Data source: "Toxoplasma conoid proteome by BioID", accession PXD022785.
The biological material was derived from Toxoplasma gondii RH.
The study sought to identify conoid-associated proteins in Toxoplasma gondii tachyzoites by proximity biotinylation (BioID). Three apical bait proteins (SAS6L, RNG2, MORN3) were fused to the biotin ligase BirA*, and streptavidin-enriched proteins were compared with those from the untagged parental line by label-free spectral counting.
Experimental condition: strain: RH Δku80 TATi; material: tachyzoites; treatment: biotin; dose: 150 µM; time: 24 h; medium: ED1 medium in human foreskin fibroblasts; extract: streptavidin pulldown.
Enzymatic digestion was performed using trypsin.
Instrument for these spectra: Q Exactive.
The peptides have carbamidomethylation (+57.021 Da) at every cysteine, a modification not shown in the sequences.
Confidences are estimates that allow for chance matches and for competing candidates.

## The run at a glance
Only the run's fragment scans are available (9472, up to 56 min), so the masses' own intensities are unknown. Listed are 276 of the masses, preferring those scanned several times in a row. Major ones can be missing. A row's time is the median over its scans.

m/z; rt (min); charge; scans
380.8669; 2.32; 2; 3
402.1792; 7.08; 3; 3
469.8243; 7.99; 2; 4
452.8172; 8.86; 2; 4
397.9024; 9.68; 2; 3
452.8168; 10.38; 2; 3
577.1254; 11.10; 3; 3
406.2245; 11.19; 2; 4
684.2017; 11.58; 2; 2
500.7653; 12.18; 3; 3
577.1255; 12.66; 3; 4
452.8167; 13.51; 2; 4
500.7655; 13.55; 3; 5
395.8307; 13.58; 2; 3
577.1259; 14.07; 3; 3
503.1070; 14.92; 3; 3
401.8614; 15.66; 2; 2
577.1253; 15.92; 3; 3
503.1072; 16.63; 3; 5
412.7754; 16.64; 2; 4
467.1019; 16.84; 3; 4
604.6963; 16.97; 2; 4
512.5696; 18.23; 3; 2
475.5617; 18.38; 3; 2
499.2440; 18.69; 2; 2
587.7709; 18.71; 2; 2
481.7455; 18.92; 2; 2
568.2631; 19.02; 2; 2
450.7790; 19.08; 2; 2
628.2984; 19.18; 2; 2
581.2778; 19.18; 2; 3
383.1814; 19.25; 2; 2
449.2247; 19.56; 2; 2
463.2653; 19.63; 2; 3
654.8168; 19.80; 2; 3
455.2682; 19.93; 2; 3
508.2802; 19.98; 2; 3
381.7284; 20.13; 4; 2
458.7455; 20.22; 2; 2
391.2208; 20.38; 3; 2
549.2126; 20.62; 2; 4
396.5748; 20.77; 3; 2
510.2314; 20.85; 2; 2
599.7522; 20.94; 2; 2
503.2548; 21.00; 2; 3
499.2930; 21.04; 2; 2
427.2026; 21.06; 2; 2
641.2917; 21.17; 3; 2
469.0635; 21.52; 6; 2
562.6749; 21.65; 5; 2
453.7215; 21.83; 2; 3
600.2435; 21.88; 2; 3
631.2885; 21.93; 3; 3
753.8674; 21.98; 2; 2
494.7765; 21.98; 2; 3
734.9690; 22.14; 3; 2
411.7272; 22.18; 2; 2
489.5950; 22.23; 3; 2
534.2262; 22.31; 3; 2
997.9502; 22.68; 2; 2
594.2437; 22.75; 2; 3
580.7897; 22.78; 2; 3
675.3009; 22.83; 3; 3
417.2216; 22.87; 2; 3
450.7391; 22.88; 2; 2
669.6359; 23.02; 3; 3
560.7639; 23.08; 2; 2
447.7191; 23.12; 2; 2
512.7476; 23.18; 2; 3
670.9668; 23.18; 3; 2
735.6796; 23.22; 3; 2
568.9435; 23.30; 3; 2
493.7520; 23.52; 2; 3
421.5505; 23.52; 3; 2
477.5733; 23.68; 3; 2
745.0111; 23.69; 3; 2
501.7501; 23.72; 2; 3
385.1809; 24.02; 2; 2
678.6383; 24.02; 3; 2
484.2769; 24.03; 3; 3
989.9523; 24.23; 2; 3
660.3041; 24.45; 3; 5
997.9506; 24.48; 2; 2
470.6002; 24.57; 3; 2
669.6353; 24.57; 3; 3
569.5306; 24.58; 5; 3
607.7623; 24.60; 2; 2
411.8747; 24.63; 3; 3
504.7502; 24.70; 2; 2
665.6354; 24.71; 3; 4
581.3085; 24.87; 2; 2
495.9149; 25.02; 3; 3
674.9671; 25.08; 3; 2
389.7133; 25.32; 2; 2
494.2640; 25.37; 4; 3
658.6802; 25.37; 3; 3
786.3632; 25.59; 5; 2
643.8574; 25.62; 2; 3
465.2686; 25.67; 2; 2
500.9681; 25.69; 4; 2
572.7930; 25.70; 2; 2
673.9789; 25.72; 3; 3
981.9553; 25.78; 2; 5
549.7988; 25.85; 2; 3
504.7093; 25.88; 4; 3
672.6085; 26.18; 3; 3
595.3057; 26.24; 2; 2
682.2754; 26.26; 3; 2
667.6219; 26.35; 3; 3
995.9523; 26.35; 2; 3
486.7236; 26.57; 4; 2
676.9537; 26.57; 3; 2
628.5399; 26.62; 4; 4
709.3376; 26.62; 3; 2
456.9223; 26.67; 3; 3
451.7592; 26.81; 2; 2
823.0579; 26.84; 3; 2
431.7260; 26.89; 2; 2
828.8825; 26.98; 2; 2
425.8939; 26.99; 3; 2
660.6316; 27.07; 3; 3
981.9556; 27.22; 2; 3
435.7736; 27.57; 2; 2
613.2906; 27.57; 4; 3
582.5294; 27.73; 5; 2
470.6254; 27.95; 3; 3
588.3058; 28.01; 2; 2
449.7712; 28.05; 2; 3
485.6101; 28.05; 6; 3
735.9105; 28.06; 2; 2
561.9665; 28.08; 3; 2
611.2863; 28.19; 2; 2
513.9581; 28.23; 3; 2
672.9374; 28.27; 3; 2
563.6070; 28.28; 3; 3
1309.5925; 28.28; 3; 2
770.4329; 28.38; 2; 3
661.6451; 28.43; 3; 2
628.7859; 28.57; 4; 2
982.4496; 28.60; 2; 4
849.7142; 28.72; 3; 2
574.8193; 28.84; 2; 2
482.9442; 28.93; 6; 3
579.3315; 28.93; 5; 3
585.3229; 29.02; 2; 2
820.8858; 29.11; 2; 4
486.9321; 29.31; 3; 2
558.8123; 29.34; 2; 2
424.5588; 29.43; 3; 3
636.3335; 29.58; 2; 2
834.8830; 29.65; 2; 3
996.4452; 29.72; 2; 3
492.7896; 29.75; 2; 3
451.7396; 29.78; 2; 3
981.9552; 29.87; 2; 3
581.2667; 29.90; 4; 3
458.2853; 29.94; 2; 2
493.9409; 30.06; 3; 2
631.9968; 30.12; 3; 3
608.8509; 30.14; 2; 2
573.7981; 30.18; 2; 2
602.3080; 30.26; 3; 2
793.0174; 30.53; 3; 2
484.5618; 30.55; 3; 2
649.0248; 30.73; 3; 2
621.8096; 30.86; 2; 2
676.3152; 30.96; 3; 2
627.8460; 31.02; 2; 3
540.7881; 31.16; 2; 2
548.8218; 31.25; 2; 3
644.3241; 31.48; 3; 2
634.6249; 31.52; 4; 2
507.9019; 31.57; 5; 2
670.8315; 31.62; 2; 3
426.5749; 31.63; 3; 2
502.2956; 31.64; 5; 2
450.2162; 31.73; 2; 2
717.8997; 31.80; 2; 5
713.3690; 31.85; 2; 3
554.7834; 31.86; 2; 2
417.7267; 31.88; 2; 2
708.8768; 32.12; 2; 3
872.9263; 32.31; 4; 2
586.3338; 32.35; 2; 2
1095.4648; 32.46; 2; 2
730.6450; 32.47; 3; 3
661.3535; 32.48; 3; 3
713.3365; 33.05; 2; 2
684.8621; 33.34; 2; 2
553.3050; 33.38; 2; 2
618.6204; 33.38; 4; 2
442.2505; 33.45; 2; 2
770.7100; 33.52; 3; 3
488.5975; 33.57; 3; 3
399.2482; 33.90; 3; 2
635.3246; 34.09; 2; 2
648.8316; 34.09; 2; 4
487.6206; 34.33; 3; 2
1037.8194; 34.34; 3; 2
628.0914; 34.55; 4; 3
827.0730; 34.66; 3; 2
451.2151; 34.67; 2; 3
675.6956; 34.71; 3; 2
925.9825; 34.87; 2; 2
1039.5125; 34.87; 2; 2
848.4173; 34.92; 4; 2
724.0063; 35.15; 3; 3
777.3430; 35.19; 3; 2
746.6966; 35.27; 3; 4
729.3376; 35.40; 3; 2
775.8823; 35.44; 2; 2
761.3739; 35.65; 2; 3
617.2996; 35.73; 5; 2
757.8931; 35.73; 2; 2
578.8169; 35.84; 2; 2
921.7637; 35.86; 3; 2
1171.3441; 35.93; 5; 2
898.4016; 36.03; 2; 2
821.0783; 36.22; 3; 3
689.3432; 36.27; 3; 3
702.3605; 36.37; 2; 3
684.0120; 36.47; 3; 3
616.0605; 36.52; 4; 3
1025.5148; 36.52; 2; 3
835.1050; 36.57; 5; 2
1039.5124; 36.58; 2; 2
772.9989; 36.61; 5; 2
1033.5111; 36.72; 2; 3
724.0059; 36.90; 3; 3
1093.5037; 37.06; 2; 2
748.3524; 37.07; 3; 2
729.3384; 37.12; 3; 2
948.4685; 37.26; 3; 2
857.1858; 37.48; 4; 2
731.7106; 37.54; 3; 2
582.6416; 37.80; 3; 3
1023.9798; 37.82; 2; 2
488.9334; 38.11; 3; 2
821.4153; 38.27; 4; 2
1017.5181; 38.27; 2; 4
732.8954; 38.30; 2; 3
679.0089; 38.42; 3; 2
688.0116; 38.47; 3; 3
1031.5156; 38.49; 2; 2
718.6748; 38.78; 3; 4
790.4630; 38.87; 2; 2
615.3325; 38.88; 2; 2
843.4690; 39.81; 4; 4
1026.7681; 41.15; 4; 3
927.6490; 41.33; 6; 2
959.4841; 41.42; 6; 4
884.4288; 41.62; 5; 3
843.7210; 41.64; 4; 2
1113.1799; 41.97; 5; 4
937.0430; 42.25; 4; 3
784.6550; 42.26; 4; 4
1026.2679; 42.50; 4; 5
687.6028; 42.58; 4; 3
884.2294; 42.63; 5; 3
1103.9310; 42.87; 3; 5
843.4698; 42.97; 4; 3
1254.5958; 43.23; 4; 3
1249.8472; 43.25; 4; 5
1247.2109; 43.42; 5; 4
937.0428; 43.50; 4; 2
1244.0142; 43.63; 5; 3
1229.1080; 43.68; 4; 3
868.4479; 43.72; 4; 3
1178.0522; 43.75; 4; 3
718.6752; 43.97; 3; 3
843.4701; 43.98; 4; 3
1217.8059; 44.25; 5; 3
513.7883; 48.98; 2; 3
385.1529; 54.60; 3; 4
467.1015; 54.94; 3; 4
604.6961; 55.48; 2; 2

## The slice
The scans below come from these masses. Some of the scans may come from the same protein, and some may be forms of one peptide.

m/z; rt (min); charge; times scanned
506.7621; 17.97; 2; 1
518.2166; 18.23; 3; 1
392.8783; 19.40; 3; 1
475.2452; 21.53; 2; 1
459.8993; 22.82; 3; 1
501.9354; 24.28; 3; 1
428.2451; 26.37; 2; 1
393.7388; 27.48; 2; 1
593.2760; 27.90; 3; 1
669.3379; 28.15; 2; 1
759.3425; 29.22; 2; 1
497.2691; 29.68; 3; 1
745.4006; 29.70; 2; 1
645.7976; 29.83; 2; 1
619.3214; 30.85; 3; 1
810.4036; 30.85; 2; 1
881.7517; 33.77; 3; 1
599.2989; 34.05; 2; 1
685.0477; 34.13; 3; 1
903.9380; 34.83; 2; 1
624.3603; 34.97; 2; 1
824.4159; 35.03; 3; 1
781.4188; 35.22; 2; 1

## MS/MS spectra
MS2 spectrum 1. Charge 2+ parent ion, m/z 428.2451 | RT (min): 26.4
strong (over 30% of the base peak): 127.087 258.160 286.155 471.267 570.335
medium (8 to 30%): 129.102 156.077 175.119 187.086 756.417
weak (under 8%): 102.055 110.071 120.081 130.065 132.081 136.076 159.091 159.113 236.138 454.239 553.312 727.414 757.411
Leading candidate: VWVPAQR (prob. 99%)
Source protein: NLI interacting factor family phosphatase (TGRH88_036460, A0A7J6K769)
Assigned peaks: 175.119 (y1), 471.267 (y4), 236.138 (y4^2), 570.335 (y5), 756.417 (y6), 286.155 (b2), 553.312 (b5), 454.239 (y4-NH3), 258.160 (a2), 159.091 (immonium W)

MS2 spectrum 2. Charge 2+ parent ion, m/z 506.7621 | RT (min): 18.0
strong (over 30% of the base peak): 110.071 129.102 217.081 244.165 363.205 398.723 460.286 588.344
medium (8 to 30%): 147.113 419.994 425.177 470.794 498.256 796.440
Leading candidate: SEAHQVVSR (prob. 99%)
Source protein: NLI interacting factor family phosphatase (TGRH88_036460, A0A7J6K769)
Assigned peaks: 460.286 (y4), 588.344 (y5), 363.205 (y6^2), 796.440 (y7), 398.723 (y7^2), 217.081 (b2), 425.177 (b4), 110.071 (immonium H)

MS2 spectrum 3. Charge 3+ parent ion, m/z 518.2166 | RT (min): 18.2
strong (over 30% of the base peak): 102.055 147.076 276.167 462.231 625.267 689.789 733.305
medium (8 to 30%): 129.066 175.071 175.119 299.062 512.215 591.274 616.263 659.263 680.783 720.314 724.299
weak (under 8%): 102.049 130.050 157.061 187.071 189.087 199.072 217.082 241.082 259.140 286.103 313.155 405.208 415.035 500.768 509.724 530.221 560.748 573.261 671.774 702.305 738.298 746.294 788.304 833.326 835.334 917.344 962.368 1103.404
Leading candidate: SSEEREDEEGETR (prob. 99%)
Source protein: NLI interacting factor family phosphatase (TGRH88_036460, A0A7J6K769)
Assigned peaks: 175.119 (y1), 276.167 (y2), 405.208 (y3), 462.231 (y4), 591.274 (y5), 720.314 (y6), 835.334 (y7), 560.748 (y9^2), 625.267 (y10^2), 689.789 (y11^2), 733.305 (y12^2), 175.071 (b2), 833.326 (b7), 962.368 (b8), 259.140 (y2-NH3), 573.261 (y5-H2O), 702.305 (y6-H2O), 616.263 (y10-H2O^2), 680.783 (y11-H2O^2), 724.299 (y12-H2O^2), 157.061 (b2-H2O), 286.103 (b3-H2O), 147.076 (a2), 512.215 (precursor-H2O^3), 187.071 (internal-EG), 189.087 (internal-SE-CO), 199.072 (internal-SE-H2O), 217.082 (internal-SE), 530.221 (internal-ERED), 102.055 (immonium E)

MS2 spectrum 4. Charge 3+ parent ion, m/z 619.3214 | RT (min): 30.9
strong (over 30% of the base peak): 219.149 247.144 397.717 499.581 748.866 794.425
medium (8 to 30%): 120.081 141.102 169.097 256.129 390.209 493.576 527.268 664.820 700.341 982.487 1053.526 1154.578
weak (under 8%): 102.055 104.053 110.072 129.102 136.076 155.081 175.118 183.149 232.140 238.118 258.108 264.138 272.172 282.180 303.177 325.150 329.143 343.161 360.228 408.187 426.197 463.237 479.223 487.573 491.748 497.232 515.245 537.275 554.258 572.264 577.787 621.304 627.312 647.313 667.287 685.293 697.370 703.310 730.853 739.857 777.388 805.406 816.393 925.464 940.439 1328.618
Leading candidate: VFLPASSTAGMPGIHSAGR (prob. 99%)
Source protein: NLI interacting factor family phosphatase (TGRH88_036460, A0A7J6K769)
Assigned peaks: 175.118 (y1), 232.140 (y2), 303.177 (y3), 390.209 (y4), 527.268 (y5), 264.138 (y5^2), 697.370 (y7), 794.425 (y8), 397.717 (y8^2), 925.464 (y9), 463.237 (y9^2), 982.487 (y10), 491.748 (y10^2), 1053.526 (y11), 1154.578 (y12), 577.787 (y12^2), 621.304 (y13^2), 664.820 (y14^2), 700.341 (y15^2), 748.866 (y16^2), 499.581 (y16^3), 805.406 (y17^2), 537.275 (y17^3), 247.144 (b2), 360.228 (b3), 777.388 (b16^2), 739.857 (y16-H2O^2), 219.149 (a2), 141.102 (internal-PA-CO), 155.081 (internal-PG), 169.097 (internal-PA), 238.118 (internal-PAS-H2O), 256.129 (internal-PAS), 282.180 (internal-LPA), 343.161 (internal-PASS), 515.245 (internal-PASSTA), 104.053 (immonium M), 110.072 (immonium H), 120.081 (immonium F)

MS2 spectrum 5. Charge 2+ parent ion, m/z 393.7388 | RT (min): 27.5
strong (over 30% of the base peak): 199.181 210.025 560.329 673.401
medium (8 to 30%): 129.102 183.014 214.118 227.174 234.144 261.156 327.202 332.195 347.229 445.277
Leading candidate: ILDLANK (prob. 99%)
Source protein: RNA helicase (BN1205_097040, B6K8Y9)
Assigned peaks: 261.156 (y2), 332.195 (y3), 445.277 (y4), 673.401 (y6), 227.174 (b2), 129.102 (y1-H2O), 199.181 (a2)

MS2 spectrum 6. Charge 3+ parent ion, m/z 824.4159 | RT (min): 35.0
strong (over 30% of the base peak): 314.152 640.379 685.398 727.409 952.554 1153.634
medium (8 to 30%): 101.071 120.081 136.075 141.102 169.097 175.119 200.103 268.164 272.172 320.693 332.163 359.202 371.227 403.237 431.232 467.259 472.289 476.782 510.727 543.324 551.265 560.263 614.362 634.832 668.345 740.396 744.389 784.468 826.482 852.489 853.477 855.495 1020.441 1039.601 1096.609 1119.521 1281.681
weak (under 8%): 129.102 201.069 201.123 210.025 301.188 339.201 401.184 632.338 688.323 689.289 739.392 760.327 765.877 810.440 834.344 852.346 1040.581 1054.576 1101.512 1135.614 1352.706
Leading candidate: MSLVSCSSPAVAQGGSPAVAAALSPR (prob. 99%)
Source protein: NLI interacting factor family phosphatase (TGRH88_036460, A0A7J6K769)
Assigned peaks: 175.119 (y1), 272.172 (y2), 359.202 (y3), 472.289 (y4), 543.324 (y5), 614.362 (y6), 685.398 (y7), 784.468 (y8), 855.495 (y9), 952.554 (y10), 476.782 (y10^2), 1039.601 (y11), 1096.609 (y12), 1153.634 (y13), 1281.681 (y14), 810.440 (y18^2), 332.163 (b3), 431.232 (b4), 852.346 (b8), 1020.441 (b10), 1119.521 (b11), 1135.614 (y13-H2O), 632.338 (y14-H2O^2), 668.345 (y15-NH3^2), 201.069 (b2-H2O), 314.152 (b3-H2O), 834.344 (b8-H2O), 1101.512 (b11-H2O), 403.237 (a4), 141.102 (internal-PA-CO), 169.097 (internal-PA), 200.103 (internal-AQ), 201.123 (internal-SL), 268.164 (internal-PAV), 339.201 (internal-PAVA), 467.259 (internal-PAVAQ), 101.071 (immonium Q)

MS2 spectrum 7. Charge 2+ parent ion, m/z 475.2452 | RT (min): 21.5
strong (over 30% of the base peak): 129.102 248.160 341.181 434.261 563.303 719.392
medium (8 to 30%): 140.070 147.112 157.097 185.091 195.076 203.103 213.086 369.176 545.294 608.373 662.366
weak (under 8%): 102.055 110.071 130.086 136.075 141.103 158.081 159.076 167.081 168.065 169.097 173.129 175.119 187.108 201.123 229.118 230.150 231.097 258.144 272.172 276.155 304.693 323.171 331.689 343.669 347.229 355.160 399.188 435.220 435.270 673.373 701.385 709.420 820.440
Leading candidate: ETGVESVTK (prob. 99%)
Source protein: NLI interacting factor family phosphatase (TGRH88_036460, A0A7J6K769)
Assigned peaks: 147.112 (y1), 248.160 (y2), 347.229 (y3), 434.261 (y4), 563.303 (y5), 662.366 (y6), 331.689 (y6^2), 719.392 (y7), 820.440 (y8), 231.097 (b2), 129.102 (y1-H2O), 130.086 (y1-NH3), 230.150 (y2-H2O), 545.294 (y5-H2O), 701.385 (y7-H2O), 213.086 (b2-H2O), 369.176 (b4-H2O), 102.055 (a1), 203.103 (a2), 157.097 (internal-GV), 159.076 (internal-TG), 169.097 (internal-SV-H2O), 173.129 (internal-VT-CO), 187.108 (internal-SV), 201.123 (internal-VT), 229.118 (internal-VE), 258.144 (internal-TGV)

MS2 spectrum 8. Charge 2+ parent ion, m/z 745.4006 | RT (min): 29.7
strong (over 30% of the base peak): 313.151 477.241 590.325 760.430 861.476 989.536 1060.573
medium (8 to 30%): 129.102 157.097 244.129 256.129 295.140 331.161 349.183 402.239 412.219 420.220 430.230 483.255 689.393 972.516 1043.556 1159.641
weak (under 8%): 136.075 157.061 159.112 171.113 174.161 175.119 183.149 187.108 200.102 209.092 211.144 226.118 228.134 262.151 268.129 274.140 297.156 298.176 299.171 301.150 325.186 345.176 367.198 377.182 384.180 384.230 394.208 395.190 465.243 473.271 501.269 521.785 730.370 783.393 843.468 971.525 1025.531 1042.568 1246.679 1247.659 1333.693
Leading candidate: GVSSVAQTAVLGASSR (prob. 99%)
Source protein: NLI interacting factor family phosphatase (TGRH88_036460, A0A7J6K769)
Assigned peaks: 175.119 (y1), 262.151 (y2), 349.183 (y3), 420.220 (y4), 477.241 (y5), 590.325 (y6), 689.393 (y7), 760.430 (y8), 861.476 (y9), 989.536 (y10), 1060.573 (y11), 1159.641 (y12), 1246.679 (y13), 157.097 (b2), 244.129 (b3), 331.161 (b4), 430.230 (b5), 501.269 (b6), 730.370 (b8), 843.468 (y9-H2O), 971.525 (y10-H2O), 972.516 (y10-NH3), 1042.568 (y11-H2O), 1043.556 (y11-NH3), 521.785 (y11-H2O^2), 226.118 (b3-H2O), 313.151 (b4-H2O), 412.219 (b5-H2O), 483.255 (b6-H2O), 783.393 (b9-H2O), 129.102 (a2), 473.271 (a6), 159.112 (internal-VS-CO), 171.113 (internal-VA), 187.108 (internal-VS), 200.102 (internal-AQ), 256.129 (internal-VSS-H2O), 274.140 (internal-VSS), 299.171 (internal-VAQ), 301.150 (internal-AQT), 345.176 (internal-SSVA)

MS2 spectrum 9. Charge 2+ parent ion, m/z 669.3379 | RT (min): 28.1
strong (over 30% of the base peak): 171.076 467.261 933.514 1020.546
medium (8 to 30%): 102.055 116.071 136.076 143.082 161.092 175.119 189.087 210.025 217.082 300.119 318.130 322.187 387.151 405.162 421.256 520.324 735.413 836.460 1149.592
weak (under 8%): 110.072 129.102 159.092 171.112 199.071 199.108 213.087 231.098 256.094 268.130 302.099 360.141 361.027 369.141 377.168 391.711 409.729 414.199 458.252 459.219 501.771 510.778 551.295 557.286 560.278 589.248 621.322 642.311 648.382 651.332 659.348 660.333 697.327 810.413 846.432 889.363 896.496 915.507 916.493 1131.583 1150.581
Leading candidate: STESPTSQVVFR (prob. 99%)
Source protein: NLI interacting factor family phosphatase (TGRH88_036460, A0A7J6K769)
Assigned peaks: 175.119 (y1), 322.187 (y2), 421.256 (y3), 520.324 (y4), 648.382 (y5), 735.413 (y6), 836.460 (y7), 933.514 (y8), 467.261 (y8^2), 1020.546 (y9), 510.778 (y9^2), 1149.592 (y10), 189.087 (b2), 318.130 (b3), 405.162 (b4), 409.729 (y7-H2O^2), 915.507 (y8-H2O), 916.493 (y8-NH3), 458.252 (y8-H2O^2), 501.771 (y9-H2O^2), 1131.583 (y10-H2O), 171.076 (b2-H2O), 300.119 (b3-H2O), 387.151 (b4-H2O), 161.092 (a2), 377.168 (a4), 660.333 (precursor-H2O^2), 171.112 (internal-PT-CO), 199.071 (internal-ES-H2O), 199.108 (internal-PT), 213.087 (internal-TE-H2O), 217.082 (internal-ES), 231.098 (internal-TE), 414.199 (internal-PTSQ), 102.055 (immonium E)

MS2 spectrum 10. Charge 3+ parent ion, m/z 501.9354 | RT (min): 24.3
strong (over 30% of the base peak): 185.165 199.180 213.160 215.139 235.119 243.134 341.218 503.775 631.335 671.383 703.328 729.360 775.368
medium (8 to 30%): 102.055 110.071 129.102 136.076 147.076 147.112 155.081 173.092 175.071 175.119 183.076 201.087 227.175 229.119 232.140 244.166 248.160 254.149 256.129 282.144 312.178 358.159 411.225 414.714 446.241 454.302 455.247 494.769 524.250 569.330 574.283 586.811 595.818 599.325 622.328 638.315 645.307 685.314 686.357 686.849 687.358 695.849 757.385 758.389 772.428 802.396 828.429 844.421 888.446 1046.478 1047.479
Leading candidate: LEAPSPHTPAAASVR (prob. 99%)
Source protein: NLI interacting factor family phosphatase (TGRH88_036460, A0A7J6K769)
Assigned peaks: 175.119 (y1), 671.383 (y7), 772.428 (y8), 455.247 (y9^2), 503.775 (y10^2), 595.818 (y12^2), 631.335 (y13^2), 243.134 (b2), 411.225 (b4), 446.241 (y9-H2O^2), 494.769 (y10-H2O^2), 586.811 (y12-H2O^2), 622.328 (y13-H2O^2), 686.849 (y14-H2O^2), 215.139 (a2), 256.129 (internal-APS), 282.144 (internal-PSP), 102.055 (immonium E), 110.071 (immonium H)
Likely interfering peptide: SSVCDIPPK, 2+, precursor 501.75. Ions: 147.112 (y1), 175.071 (b2), 244.166 (y2), 341.218 (y3), 454.302 (y4), 569.330 (y5), 729.360 (y6), 828.429 (y7)

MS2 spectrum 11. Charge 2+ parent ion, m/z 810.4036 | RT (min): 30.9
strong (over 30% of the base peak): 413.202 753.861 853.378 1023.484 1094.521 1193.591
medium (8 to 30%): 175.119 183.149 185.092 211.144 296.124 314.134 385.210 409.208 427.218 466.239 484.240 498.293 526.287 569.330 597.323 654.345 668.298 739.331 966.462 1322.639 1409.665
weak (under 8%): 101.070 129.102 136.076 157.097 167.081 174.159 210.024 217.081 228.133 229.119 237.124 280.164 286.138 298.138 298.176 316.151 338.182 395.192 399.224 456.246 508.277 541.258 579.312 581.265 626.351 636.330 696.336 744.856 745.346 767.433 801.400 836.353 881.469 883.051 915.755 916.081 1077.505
Leading candidate: LPSEVAGLNASDQYR (prob. 99%)
Source protein: NLI interacting factor family phosphatase (TGRH88_036460, A0A7J6K769)
Assigned peaks: 175.119 (y1), 338.182 (y2), 466.239 (y3), 581.265 (y4), 668.298 (y5), 739.331 (y6), 853.378 (y7), 966.462 (y8), 1023.484 (y9), 1094.521 (y10), 1193.591 (y11), 1322.639 (y12), 1409.665 (y13), 753.861 (y14^2), 211.144 (b2), 298.176 (b3), 427.218 (b4), 526.287 (b5), 597.323 (b6), 654.345 (b7), 767.433 (b8), 881.469 (b9), 836.353 (y7-NH3), 696.336 (y13-H2O^2), 744.856 (y14-H2O^2), 745.346 (y14-NH3^2), 280.164 (b3-H2O), 409.208 (b4-H2O), 508.277 (b5-H2O), 579.312 (b6-H2O), 636.330 (b7-H2O), 183.149 (a2), 399.224 (a4), 498.293 (a5), 569.330 (a6), 626.351 (a7), 801.400 (precursor-H2O^2), 157.097 (internal-PS-CO), 167.081 (internal-PS-H2O), 185.092 (internal-PS), 217.081 (internal-SE), 228.133 (internal-LN), 229.119 (internal-EV), 296.124 (internal-PSE-H2O), 298.138 (internal-SEV-H2O), 314.134 (internal-PSE), 316.151 (internal-SEV), 413.202 (internal-PSEV), 484.240 (internal-PSEVA), 541.258 (internal-PSEVAG), 101.070 (immonium Q), 136.076 (immonium Y)

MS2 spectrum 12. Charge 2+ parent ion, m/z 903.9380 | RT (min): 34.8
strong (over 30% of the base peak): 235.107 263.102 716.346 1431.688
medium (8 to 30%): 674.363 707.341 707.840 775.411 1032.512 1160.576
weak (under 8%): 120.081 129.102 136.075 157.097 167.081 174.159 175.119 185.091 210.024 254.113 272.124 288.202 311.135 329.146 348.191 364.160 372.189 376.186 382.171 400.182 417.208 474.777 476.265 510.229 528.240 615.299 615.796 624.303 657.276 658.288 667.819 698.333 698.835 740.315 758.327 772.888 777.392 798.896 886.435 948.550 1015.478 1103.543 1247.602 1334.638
Leading candidate: DFIPSSGAQETPTGMLR (prob. 99%)
Source protein: NLI interacting factor family phosphatase (TGRH88_036460, A0A7J6K769)
Assigned peaks: 175.119 (y1), 288.202 (y2), 476.265 (y4), 674.363 (y6), 775.411 (y7), 1032.512 (y9), 1103.543 (y10), 1160.576 (y11), 1247.602 (y12), 624.303 (y12^2), 1334.638 (y13), 667.819 (y13^2), 1431.688 (y14), 716.346 (y14^2), 772.888 (y15^2), 263.102 (b2), 376.186 (b3), 886.435 (y8-H2O), 1015.478 (y9-NH3), 615.299 (y12-H2O^2), 615.796 (y12-NH3^2), 707.341 (y14-H2O^2), 707.840 (y14-NH3^2), 235.107 (a2), 348.191 (a3), 157.097 (internal-PS-CO), 167.081 (internal-PS-H2O), 185.091 (internal-PS), 254.113 (internal-PSS-H2O), 272.124 (internal-PSS), 311.135 (internal-AQE-H2O), 329.146 (internal-AQE), 400.182 (internal-PSSGA), 528.240 (internal-PSSGAQ), 120.081 (immonium F)

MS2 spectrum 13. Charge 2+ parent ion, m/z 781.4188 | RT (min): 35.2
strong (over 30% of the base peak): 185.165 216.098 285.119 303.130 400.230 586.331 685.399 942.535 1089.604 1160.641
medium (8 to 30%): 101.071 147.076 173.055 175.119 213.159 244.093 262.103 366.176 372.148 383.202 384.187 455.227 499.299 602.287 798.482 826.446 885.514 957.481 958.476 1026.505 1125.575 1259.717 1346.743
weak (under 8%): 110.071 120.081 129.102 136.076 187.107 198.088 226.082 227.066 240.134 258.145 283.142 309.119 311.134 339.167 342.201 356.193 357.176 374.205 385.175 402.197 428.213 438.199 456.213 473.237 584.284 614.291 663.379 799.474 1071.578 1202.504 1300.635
Leading candidate: TNSVAFGSLVSVPGAR (prob. 99%)
Source protein: NLI interacting factor family phosphatase (TGRH88_036460, A0A7J6K769)
Assigned peaks: 175.119 (y1), 400.230 (y4), 499.299 (y5), 586.331 (y6), 685.399 (y7), 798.482 (y8), 885.514 (y9), 942.535 (y10), 1089.604 (y11), 1160.641 (y12), 1259.717 (y13), 1346.743 (y14), 216.098 (b2), 303.130 (b3), 402.197 (b4), 473.237 (b5), 383.202 (y4-NH3), 198.088 (b2-H2O), 285.119 (b3-H2O), 384.187 (b4-H2O), 385.175 (b4-NH3), 455.227 (b5-H2O), 456.213 (b5-NH3), 602.287 (b6-H2O), 374.205 (a4), 185.165 (internal-LV-CO), 187.107 (internal-SV), 213.159 (internal-LV), 240.134 (internal-SVA-H2O), 258.145 (internal-SVA), 120.081 (immonium F)

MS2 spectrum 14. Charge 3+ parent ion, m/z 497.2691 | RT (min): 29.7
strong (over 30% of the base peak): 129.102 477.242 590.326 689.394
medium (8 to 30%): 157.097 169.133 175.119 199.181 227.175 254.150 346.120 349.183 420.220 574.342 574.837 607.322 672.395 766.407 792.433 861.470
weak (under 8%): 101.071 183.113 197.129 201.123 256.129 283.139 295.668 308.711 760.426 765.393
The same neutral mass as scan 8, at another charge and at about the same time. Recurring here: scan 8's y1, y3, y4, y5, y6, y7, y8 and y9.
Leading candidate: GVSSVAQTAVLGASSR (prob. 99%)
Source protein: NLI interacting factor family phosphatase (TGRH88_036460, A0A7J6K769)
Assigned peaks: 175.119 (y1), 349.183 (y3), 420.220 (y4), 477.242 (y5), 590.326 (y6), 295.668 (y6^2), 689.394 (y7), 760.426 (y8), 861.470 (y9), 157.097 (b2), 129.102 (a2), 101.071 (immonium Q)

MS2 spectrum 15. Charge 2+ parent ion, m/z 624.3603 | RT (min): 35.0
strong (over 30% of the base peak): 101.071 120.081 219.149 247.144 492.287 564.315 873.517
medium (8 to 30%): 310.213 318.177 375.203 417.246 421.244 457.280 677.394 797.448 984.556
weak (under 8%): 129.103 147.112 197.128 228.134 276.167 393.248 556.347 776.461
Leading candidate: FVQPVLFVGNK (prob. 99%)
Source protein: NLI interacting factor family phosphatase (TGRH88_036460, A0A7J6K769)
Assigned peaks: 147.112 (y1), 318.177 (y3), 417.246 (y4), 564.315 (y5), 677.394 (y6), 776.461 (y7), 873.517 (y8), 247.144 (b2), 375.203 (b3), 129.103 (y1-H2O), 984.556 (y9-NH3), 219.149 (a2), 197.128 (internal-PV), 228.134 (internal-VQ), 310.213 (internal-PVL), 457.280 (internal-PVLF), 556.347 (internal-PVLFV), 101.071 (immonium Q), 120.081 (immonium F)

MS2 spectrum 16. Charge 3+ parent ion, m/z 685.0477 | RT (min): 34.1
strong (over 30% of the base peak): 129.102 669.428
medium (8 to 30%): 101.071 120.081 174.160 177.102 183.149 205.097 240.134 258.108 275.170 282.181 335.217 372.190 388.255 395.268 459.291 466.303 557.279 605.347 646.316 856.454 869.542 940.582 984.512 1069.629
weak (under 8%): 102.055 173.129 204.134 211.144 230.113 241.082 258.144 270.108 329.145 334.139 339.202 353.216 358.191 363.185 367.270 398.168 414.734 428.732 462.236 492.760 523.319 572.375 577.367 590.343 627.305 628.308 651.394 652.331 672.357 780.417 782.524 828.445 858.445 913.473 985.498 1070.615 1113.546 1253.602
Leading candidate: GFEKPSPIQEASIPIALAGK (prob. 99%)
Source protein: RNA helicase (BN1205_097040, B6K8Y9)
Assigned peaks: 204.134 (y2), 275.170 (y3), 388.255 (y4), 459.291 (y5), 572.375 (y6), 669.428 (y7), 335.217 (y7^2), 869.542 (y9), 940.582 (y10), 1069.629 (y11), 205.097 (b2), 334.139 (b3), 462.236 (b4), 646.316 (b6), 372.190 (b7^2), 856.454 (b8), 428.732 (b8^2), 984.512 (b9), 492.760 (b9^2), 1113.546 (b10), 557.279 (b10^2), 129.102 (y1-H2O), 258.144 (y3-NH3), 590.343 (y12-H2O^2), 628.308 (b6-H2O), 363.185 (b7-H2O^2), 1253.602 (b12-H2O), 627.305 (b12-H2O^2), 177.102 (a2), 183.149 (internal-PI-CO), 211.144 (internal-PI), 230.113 (internal-QE-CO), 258.108 (internal-QE), 282.181 (internal-PIA), 329.145 (internal-QEA), 339.202 (internal-PIQ), 466.303 (internal-PIALA), 523.319 (internal-PIALAG), 652.331 (internal-PSPIQE), 101.071 (immonium Q), 102.055 (immonium E), 120.081 (immonium F)

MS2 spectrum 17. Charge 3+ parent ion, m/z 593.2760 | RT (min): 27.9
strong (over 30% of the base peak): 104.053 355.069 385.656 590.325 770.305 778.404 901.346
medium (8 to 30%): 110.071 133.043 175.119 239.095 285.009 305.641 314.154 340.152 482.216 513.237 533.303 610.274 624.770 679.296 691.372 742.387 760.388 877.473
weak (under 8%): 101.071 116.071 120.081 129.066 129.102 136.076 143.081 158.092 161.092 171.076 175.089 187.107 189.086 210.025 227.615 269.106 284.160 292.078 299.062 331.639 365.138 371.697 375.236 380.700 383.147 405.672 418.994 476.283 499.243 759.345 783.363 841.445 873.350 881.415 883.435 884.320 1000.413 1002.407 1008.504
Leading candidate: HMNVQCMVSTGGTSLR (prob. 99%)
Source protein: RNA helicase (BN1205_097040, B6K8Y9)
Assigned peaks: 175.119 (y1), 375.236 (y3), 476.283 (y4), 533.303 (y5), 590.325 (y6), 691.372 (y7), 778.404 (y8), 877.473 (y9), 1008.504 (y10), 269.106 (b2), 383.147 (b3), 482.216 (b4), 610.274 (b5), 305.641 (b5^2), 770.305 (b6), 385.656 (b6^2), 901.346 (b7), 1000.413 (b8), 158.092 (y1-NH3), 760.388 (y8-H2O), 380.700 (y8-H2O^2), 365.138 (b3-H2O), 884.320 (b7-NH3), 873.350 (a7), 161.092 (internal-ST-CO), 171.076 (internal-ST-H2O), 187.107 (internal-VS), 189.086 (internal-ST), 292.078 (internal-CM), 101.071 (immonium Q), 104.053 (immonium M), 110.071 (immonium H), 133.043 (immonium C(cam))

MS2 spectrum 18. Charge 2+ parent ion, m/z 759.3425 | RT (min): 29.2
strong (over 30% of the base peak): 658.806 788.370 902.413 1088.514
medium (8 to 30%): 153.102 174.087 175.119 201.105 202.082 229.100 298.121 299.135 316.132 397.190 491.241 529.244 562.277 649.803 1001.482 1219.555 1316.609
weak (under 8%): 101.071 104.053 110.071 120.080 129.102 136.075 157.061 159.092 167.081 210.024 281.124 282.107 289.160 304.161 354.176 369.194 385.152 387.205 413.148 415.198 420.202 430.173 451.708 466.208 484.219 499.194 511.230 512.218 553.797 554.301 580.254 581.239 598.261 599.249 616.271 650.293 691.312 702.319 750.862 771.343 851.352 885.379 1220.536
Leading candidate: NSPMSVNPEAAMNR (prob. 99%)
Source protein: NLI interacting factor family phosphatase (TGRH88_036460, A0A7J6K769)
Assigned peaks: 175.119 (y1), 289.160 (y2), 420.202 (y3), 491.241 (y4), 562.277 (y5), 691.312 (y6), 788.370 (y7), 902.413 (y8), 451.708 (y8^2), 1001.482 (y9), 1088.514 (y10), 1219.555 (y11), 1316.609 (y12), 658.806 (y12^2), 702.319 (y13^2), 202.082 (b2), 299.135 (b3), 430.173 (b4), 616.271 (b6), 771.343 (y7-NH3), 885.379 (y8-NH3), 649.803 (y12-H2O^2), 650.293 (y12-NH3^2), 281.124 (b3-H2O), 282.107 (b3-NH3), 413.148 (b4-NH3), 499.194 (b5-H2O), 598.261 (b6-H2O), 599.249 (b6-NH3), 174.087 (a2), 201.105 (internal-PM-CO), 229.100 (internal-PM), 298.121 (internal-SPM-H2O), 316.132 (internal-SPM), 415.198 (internal-PMSV), 529.244 (internal-PMSVN), 104.053 (immonium M)

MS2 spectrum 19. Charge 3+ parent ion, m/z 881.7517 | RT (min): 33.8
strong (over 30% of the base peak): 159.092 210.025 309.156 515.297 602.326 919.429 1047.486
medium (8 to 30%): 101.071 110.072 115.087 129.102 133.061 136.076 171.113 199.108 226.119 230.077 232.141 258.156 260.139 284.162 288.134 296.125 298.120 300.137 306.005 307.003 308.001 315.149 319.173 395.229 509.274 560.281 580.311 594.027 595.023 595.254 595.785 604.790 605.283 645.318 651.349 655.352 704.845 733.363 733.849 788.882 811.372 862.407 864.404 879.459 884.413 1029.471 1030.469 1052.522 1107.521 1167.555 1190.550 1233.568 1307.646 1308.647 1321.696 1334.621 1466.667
Leading candidate: TPPVGGAACAPQTVTWQGEMSPVSGR via the M+2 peak (prob. 99%)
Source protein: NLI interacting factor family phosphatase (TGRH88_036460, A0A7J6K769)
Assigned peaks: 232.141 (y2), 319.173 (y3), 515.297 (y5), 602.326 (y6), 733.363 (y7), 862.407 (y8), 919.429 (y9), 1047.486 (y10), 1233.568 (y11), 1334.621 (y12), 199.108 (b2), 395.229 (b4), 509.274 (b6), 580.311 (b7), 651.349 (b8), 811.372 (b9), 1107.521 (b12), 1307.646 (b14), 1029.471 (y10-H2O), 1030.469 (y10-NH3), 864.404 (b10-H2O), 1190.550 (b13-H2O), 171.113 (a2), 226.119 (internal-PQ), 260.139 (internal-TW-CO), 284.162 (internal-SPV), 288.134 (internal-TW), 101.071 (immonium Q), 159.092 (immonium W), 1308.647 (b14 13C)

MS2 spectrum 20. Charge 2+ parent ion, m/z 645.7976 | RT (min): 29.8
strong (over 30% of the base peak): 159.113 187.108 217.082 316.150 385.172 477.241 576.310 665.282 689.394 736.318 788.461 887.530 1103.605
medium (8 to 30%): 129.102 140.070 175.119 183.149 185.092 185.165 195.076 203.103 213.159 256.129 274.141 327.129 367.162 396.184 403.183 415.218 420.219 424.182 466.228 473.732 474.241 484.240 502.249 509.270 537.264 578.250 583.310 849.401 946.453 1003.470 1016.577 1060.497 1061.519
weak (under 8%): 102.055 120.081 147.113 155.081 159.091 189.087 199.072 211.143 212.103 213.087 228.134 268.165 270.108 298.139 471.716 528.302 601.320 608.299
Leading candidate: ETGGPLASGCWR (prob. 99%)
Source protein: NLI interacting factor family phosphatase (TGRH88_036460, A0A7J6K769)
Assigned peaks: 175.119 (y1), 578.250 (y4), 665.282 (y5), 736.318 (y6), 849.401 (y7), 946.453 (y8), 473.732 (y8^2), 1003.470 (y9), 1060.497 (y10), 213.087 (b2-H2O), 270.108 (b3-H2O), 327.129 (b4-H2O), 424.182 (b5-H2O), 537.264 (b6-H2O), 608.299 (b7-H2O), 102.055 (a1), 203.103 (a2), 212.103 (internal-GGP), 268.165 (internal-GPL), 159.091 (immonium W)
Likely interfering peptide: SVSEVVLVGGSTR, 2+, precursor 645.36. Ions: 187.108 (b2), 274.141 (b3), 403.183 (b4), 420.219 (y4), 477.241 (y5), 502.249 (b5), 576.310 (y6), 601.320 (b6), 689.394 (y7), 788.461 (y8), 887.530 (y9), 1016.577 (y10), 1103.605 (y11)

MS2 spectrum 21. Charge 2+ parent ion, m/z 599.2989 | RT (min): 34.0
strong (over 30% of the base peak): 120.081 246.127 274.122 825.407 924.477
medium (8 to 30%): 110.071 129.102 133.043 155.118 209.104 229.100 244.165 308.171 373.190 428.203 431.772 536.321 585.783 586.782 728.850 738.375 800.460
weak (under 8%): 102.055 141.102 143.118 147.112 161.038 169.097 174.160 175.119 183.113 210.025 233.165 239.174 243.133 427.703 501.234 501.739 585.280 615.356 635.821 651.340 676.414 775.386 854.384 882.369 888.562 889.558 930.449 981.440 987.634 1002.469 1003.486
Leading candidate: CLVSSDLFTR (prob. 99%)
Source protein: RNA helicase (BN1205_097040, B6K8Y9)
Assigned peaks: 175.119 (y1), 536.321 (y4), 651.340 (y5), 738.375 (y6), 825.407 (y7), 924.477 (y8), 274.122 (b2), 373.190 (b3), 133.043 (a1), 246.127 (a2), 120.081 (immonium F)
Likely interfering peptide: AHVVLAAVLFR, 2+, precursor 598.37. Ions: 209.104 (b2), 308.171 (b3), 676.414 (y6), 888.562 (y8), 987.634 (y9)

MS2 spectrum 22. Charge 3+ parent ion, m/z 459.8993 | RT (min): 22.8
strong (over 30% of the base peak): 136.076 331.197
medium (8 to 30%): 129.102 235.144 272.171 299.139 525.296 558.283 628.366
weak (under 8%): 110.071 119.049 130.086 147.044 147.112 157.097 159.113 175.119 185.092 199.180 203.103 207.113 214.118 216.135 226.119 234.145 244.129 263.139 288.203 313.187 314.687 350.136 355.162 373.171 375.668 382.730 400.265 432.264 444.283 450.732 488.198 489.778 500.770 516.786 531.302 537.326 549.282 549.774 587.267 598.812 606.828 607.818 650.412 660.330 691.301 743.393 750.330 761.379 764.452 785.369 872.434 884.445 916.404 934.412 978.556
Leading candidate: YVDKEDPSLPSK (prob. 99%)
Source protein: NLI interacting factor family phosphatase (TGRH88_036460, A0A7J6K769)
Assigned peaks: 147.112 (y1), 234.145 (y2), 331.197 (y3), 444.283 (y4), 628.366 (y6), 314.687 (y6^2), 743.393 (y7), 872.434 (y8), 500.770 (y9^2), 558.283 (y10^2), 607.818 (y11^2), 263.139 (b2), 750.330 (b6), 375.668 (b6^2), 934.412 (b8), 129.102 (y1-H2O), 130.086 (y1-NH3), 216.135 (y2-H2O), 313.187 (y3-H2O), 157.097 (y3-H2O^2), 549.282 (y10-H2O^2), 549.774 (y10-NH3^2), 598.812 (y11-H2O^2), 916.404 (b8-H2O), 235.144 (a2), 185.092 (internal-PS), 244.129 (internal-DK), 355.162 (internal-DKE-H2O), 373.171 (internal-DKE), 488.198 (internal-DKED), 136.076 (immonium Y)

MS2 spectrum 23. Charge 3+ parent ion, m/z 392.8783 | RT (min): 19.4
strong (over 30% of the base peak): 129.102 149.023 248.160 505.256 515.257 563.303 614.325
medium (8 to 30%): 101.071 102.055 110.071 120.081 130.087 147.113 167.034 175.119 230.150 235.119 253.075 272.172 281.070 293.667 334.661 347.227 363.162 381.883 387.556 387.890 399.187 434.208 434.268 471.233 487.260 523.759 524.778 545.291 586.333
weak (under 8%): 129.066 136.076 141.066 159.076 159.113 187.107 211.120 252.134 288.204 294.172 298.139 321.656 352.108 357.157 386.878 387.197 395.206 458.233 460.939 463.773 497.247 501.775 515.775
Against scan 7, the neutral mass is about 227.14 Da heavier. Shared peaks include scan 7's y1, y2, y3 and y5. Shifted by that mass: that scan's b2 to 458.233 (b4 here).
Leading candidate: ARETGVESVTK (prob. 99%)
Source protein: NLI interacting factor family phosphatase (TGRH88_036460, A0A7J6K769)
Assigned peaks: 147.113 (y1), 248.160 (y2), 347.227 (y3), 563.303 (y5), 458.233 (b4), 515.257 (b5), 614.325 (b6), 129.102 (y1-H2O), 130.087 (y1-NH3), 230.150 (y2-H2O), 545.291 (y5-H2O), 211.120 (b2-NH3), 497.247 (b5-H2O), 487.260 (a5), 586.333 (a6), 386.878 (precursor-H2O^3), 387.197 (internal-RET), 102.055 (immonium E)

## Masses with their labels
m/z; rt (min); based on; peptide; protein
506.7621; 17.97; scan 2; SEAHQVVSR; NLI interacting factor family phosphatase (A0A7J6K769)
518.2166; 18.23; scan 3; SSEEREDEEGETR; NLI interacting factor family phosphatase (A0A7J6K769)
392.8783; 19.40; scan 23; ARETGVESVTK; NLI interacting factor family phosphatase (A0A7J6K769)
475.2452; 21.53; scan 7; ETGVESVTK; NLI interacting factor family phosphatase (A0A7J6K769)
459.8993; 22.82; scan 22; YVDKEDPSLPSK; NLI interacting factor family phosphatase (A0A7J6K769)
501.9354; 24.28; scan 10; LEAPSPHTPAAASVR; NLI interacting factor family phosphatase (A0A7J6K769)
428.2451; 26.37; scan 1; VWVPAQR; NLI interacting factor family phosphatase (A0A7J6K769)
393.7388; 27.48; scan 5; ILDLANK; RNA helicase (B6K8Y9)
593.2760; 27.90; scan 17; HMNVQCMVSTGGTSLR; RNA helicase (B6K8Y9)
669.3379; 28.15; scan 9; STESPTSQVVFR; NLI interacting factor family phosphatase (A0A7J6K769)
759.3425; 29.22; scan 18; NSPMSVNPEAAMNR; NLI interacting factor family phosphatase (A0A7J6K769)
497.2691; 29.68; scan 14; GVSSVAQTAVLGASSR; NLI interacting factor family phosphatase (A0A7J6K769)
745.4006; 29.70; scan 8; GVSSVAQTAVLGASSR; NLI interacting factor family phosphatase (A0A7J6K769)
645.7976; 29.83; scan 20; ETGGPLASGCWR; NLI interacting factor family phosphatase (A0A7J6K769)
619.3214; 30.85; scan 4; VFLPASSTAGMPGIHSAGR; NLI interacting factor family phosphatase (A0A7J6K769)
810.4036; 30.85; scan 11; LPSEVAGLNASDQYR; NLI interacting factor family phosphatase (A0A7J6K769)
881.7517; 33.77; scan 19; TPPVGGAACAPQTVTWQGEMSPVSGR via the M+2 peak; NLI interacting factor family phosphatase (A0A7J6K769)
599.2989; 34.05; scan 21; CLVSSDLFTR; RNA helicase (B6K8Y9)
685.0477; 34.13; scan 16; GFEKPSPIQEASIPIALAGK; RNA helicase (B6K8Y9)
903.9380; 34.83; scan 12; DFIPSSGAQETPTGMLR; NLI interacting factor family phosphatase (A0A7J6K769)
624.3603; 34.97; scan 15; FVQPVLFVGNK; NLI interacting factor family phosphatase (A0A7J6K769)
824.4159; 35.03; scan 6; MSLVSCSSPAVAQGGSPAVAAALSPR; NLI interacting factor family phosphatase (A0A7J6K769)
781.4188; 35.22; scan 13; TNSVAFGSLVSVPGAR; NLI interacting factor family phosphatase (A0A7J6K769)

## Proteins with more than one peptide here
- Scans 1, 2, 3, 4, 6, 7, 8, 9, 10, 11, 12, 13, 14, 15, 18, 19, 20, 22 and 23: 18 peptides of NLI interacting factor family phosphatase (TGRH88_036460, A0A7J6K769). These scans cover residues 1601-1619, 1625-1648, 1658-1669, 1756-1768, 1795-1817, 1867-1919, 1924-1940, 2015-2069, 2109-2124, 2176-2187 and 2196-2202 of its 2253 residues.
- Scans 5, 16, 17 and 21: 4 peptides of RNA helicase (BN1205_097040, B6K8Y9). These scans cover residues 121-140, 196-211, 231-237 and 392-401 of its 475 residues.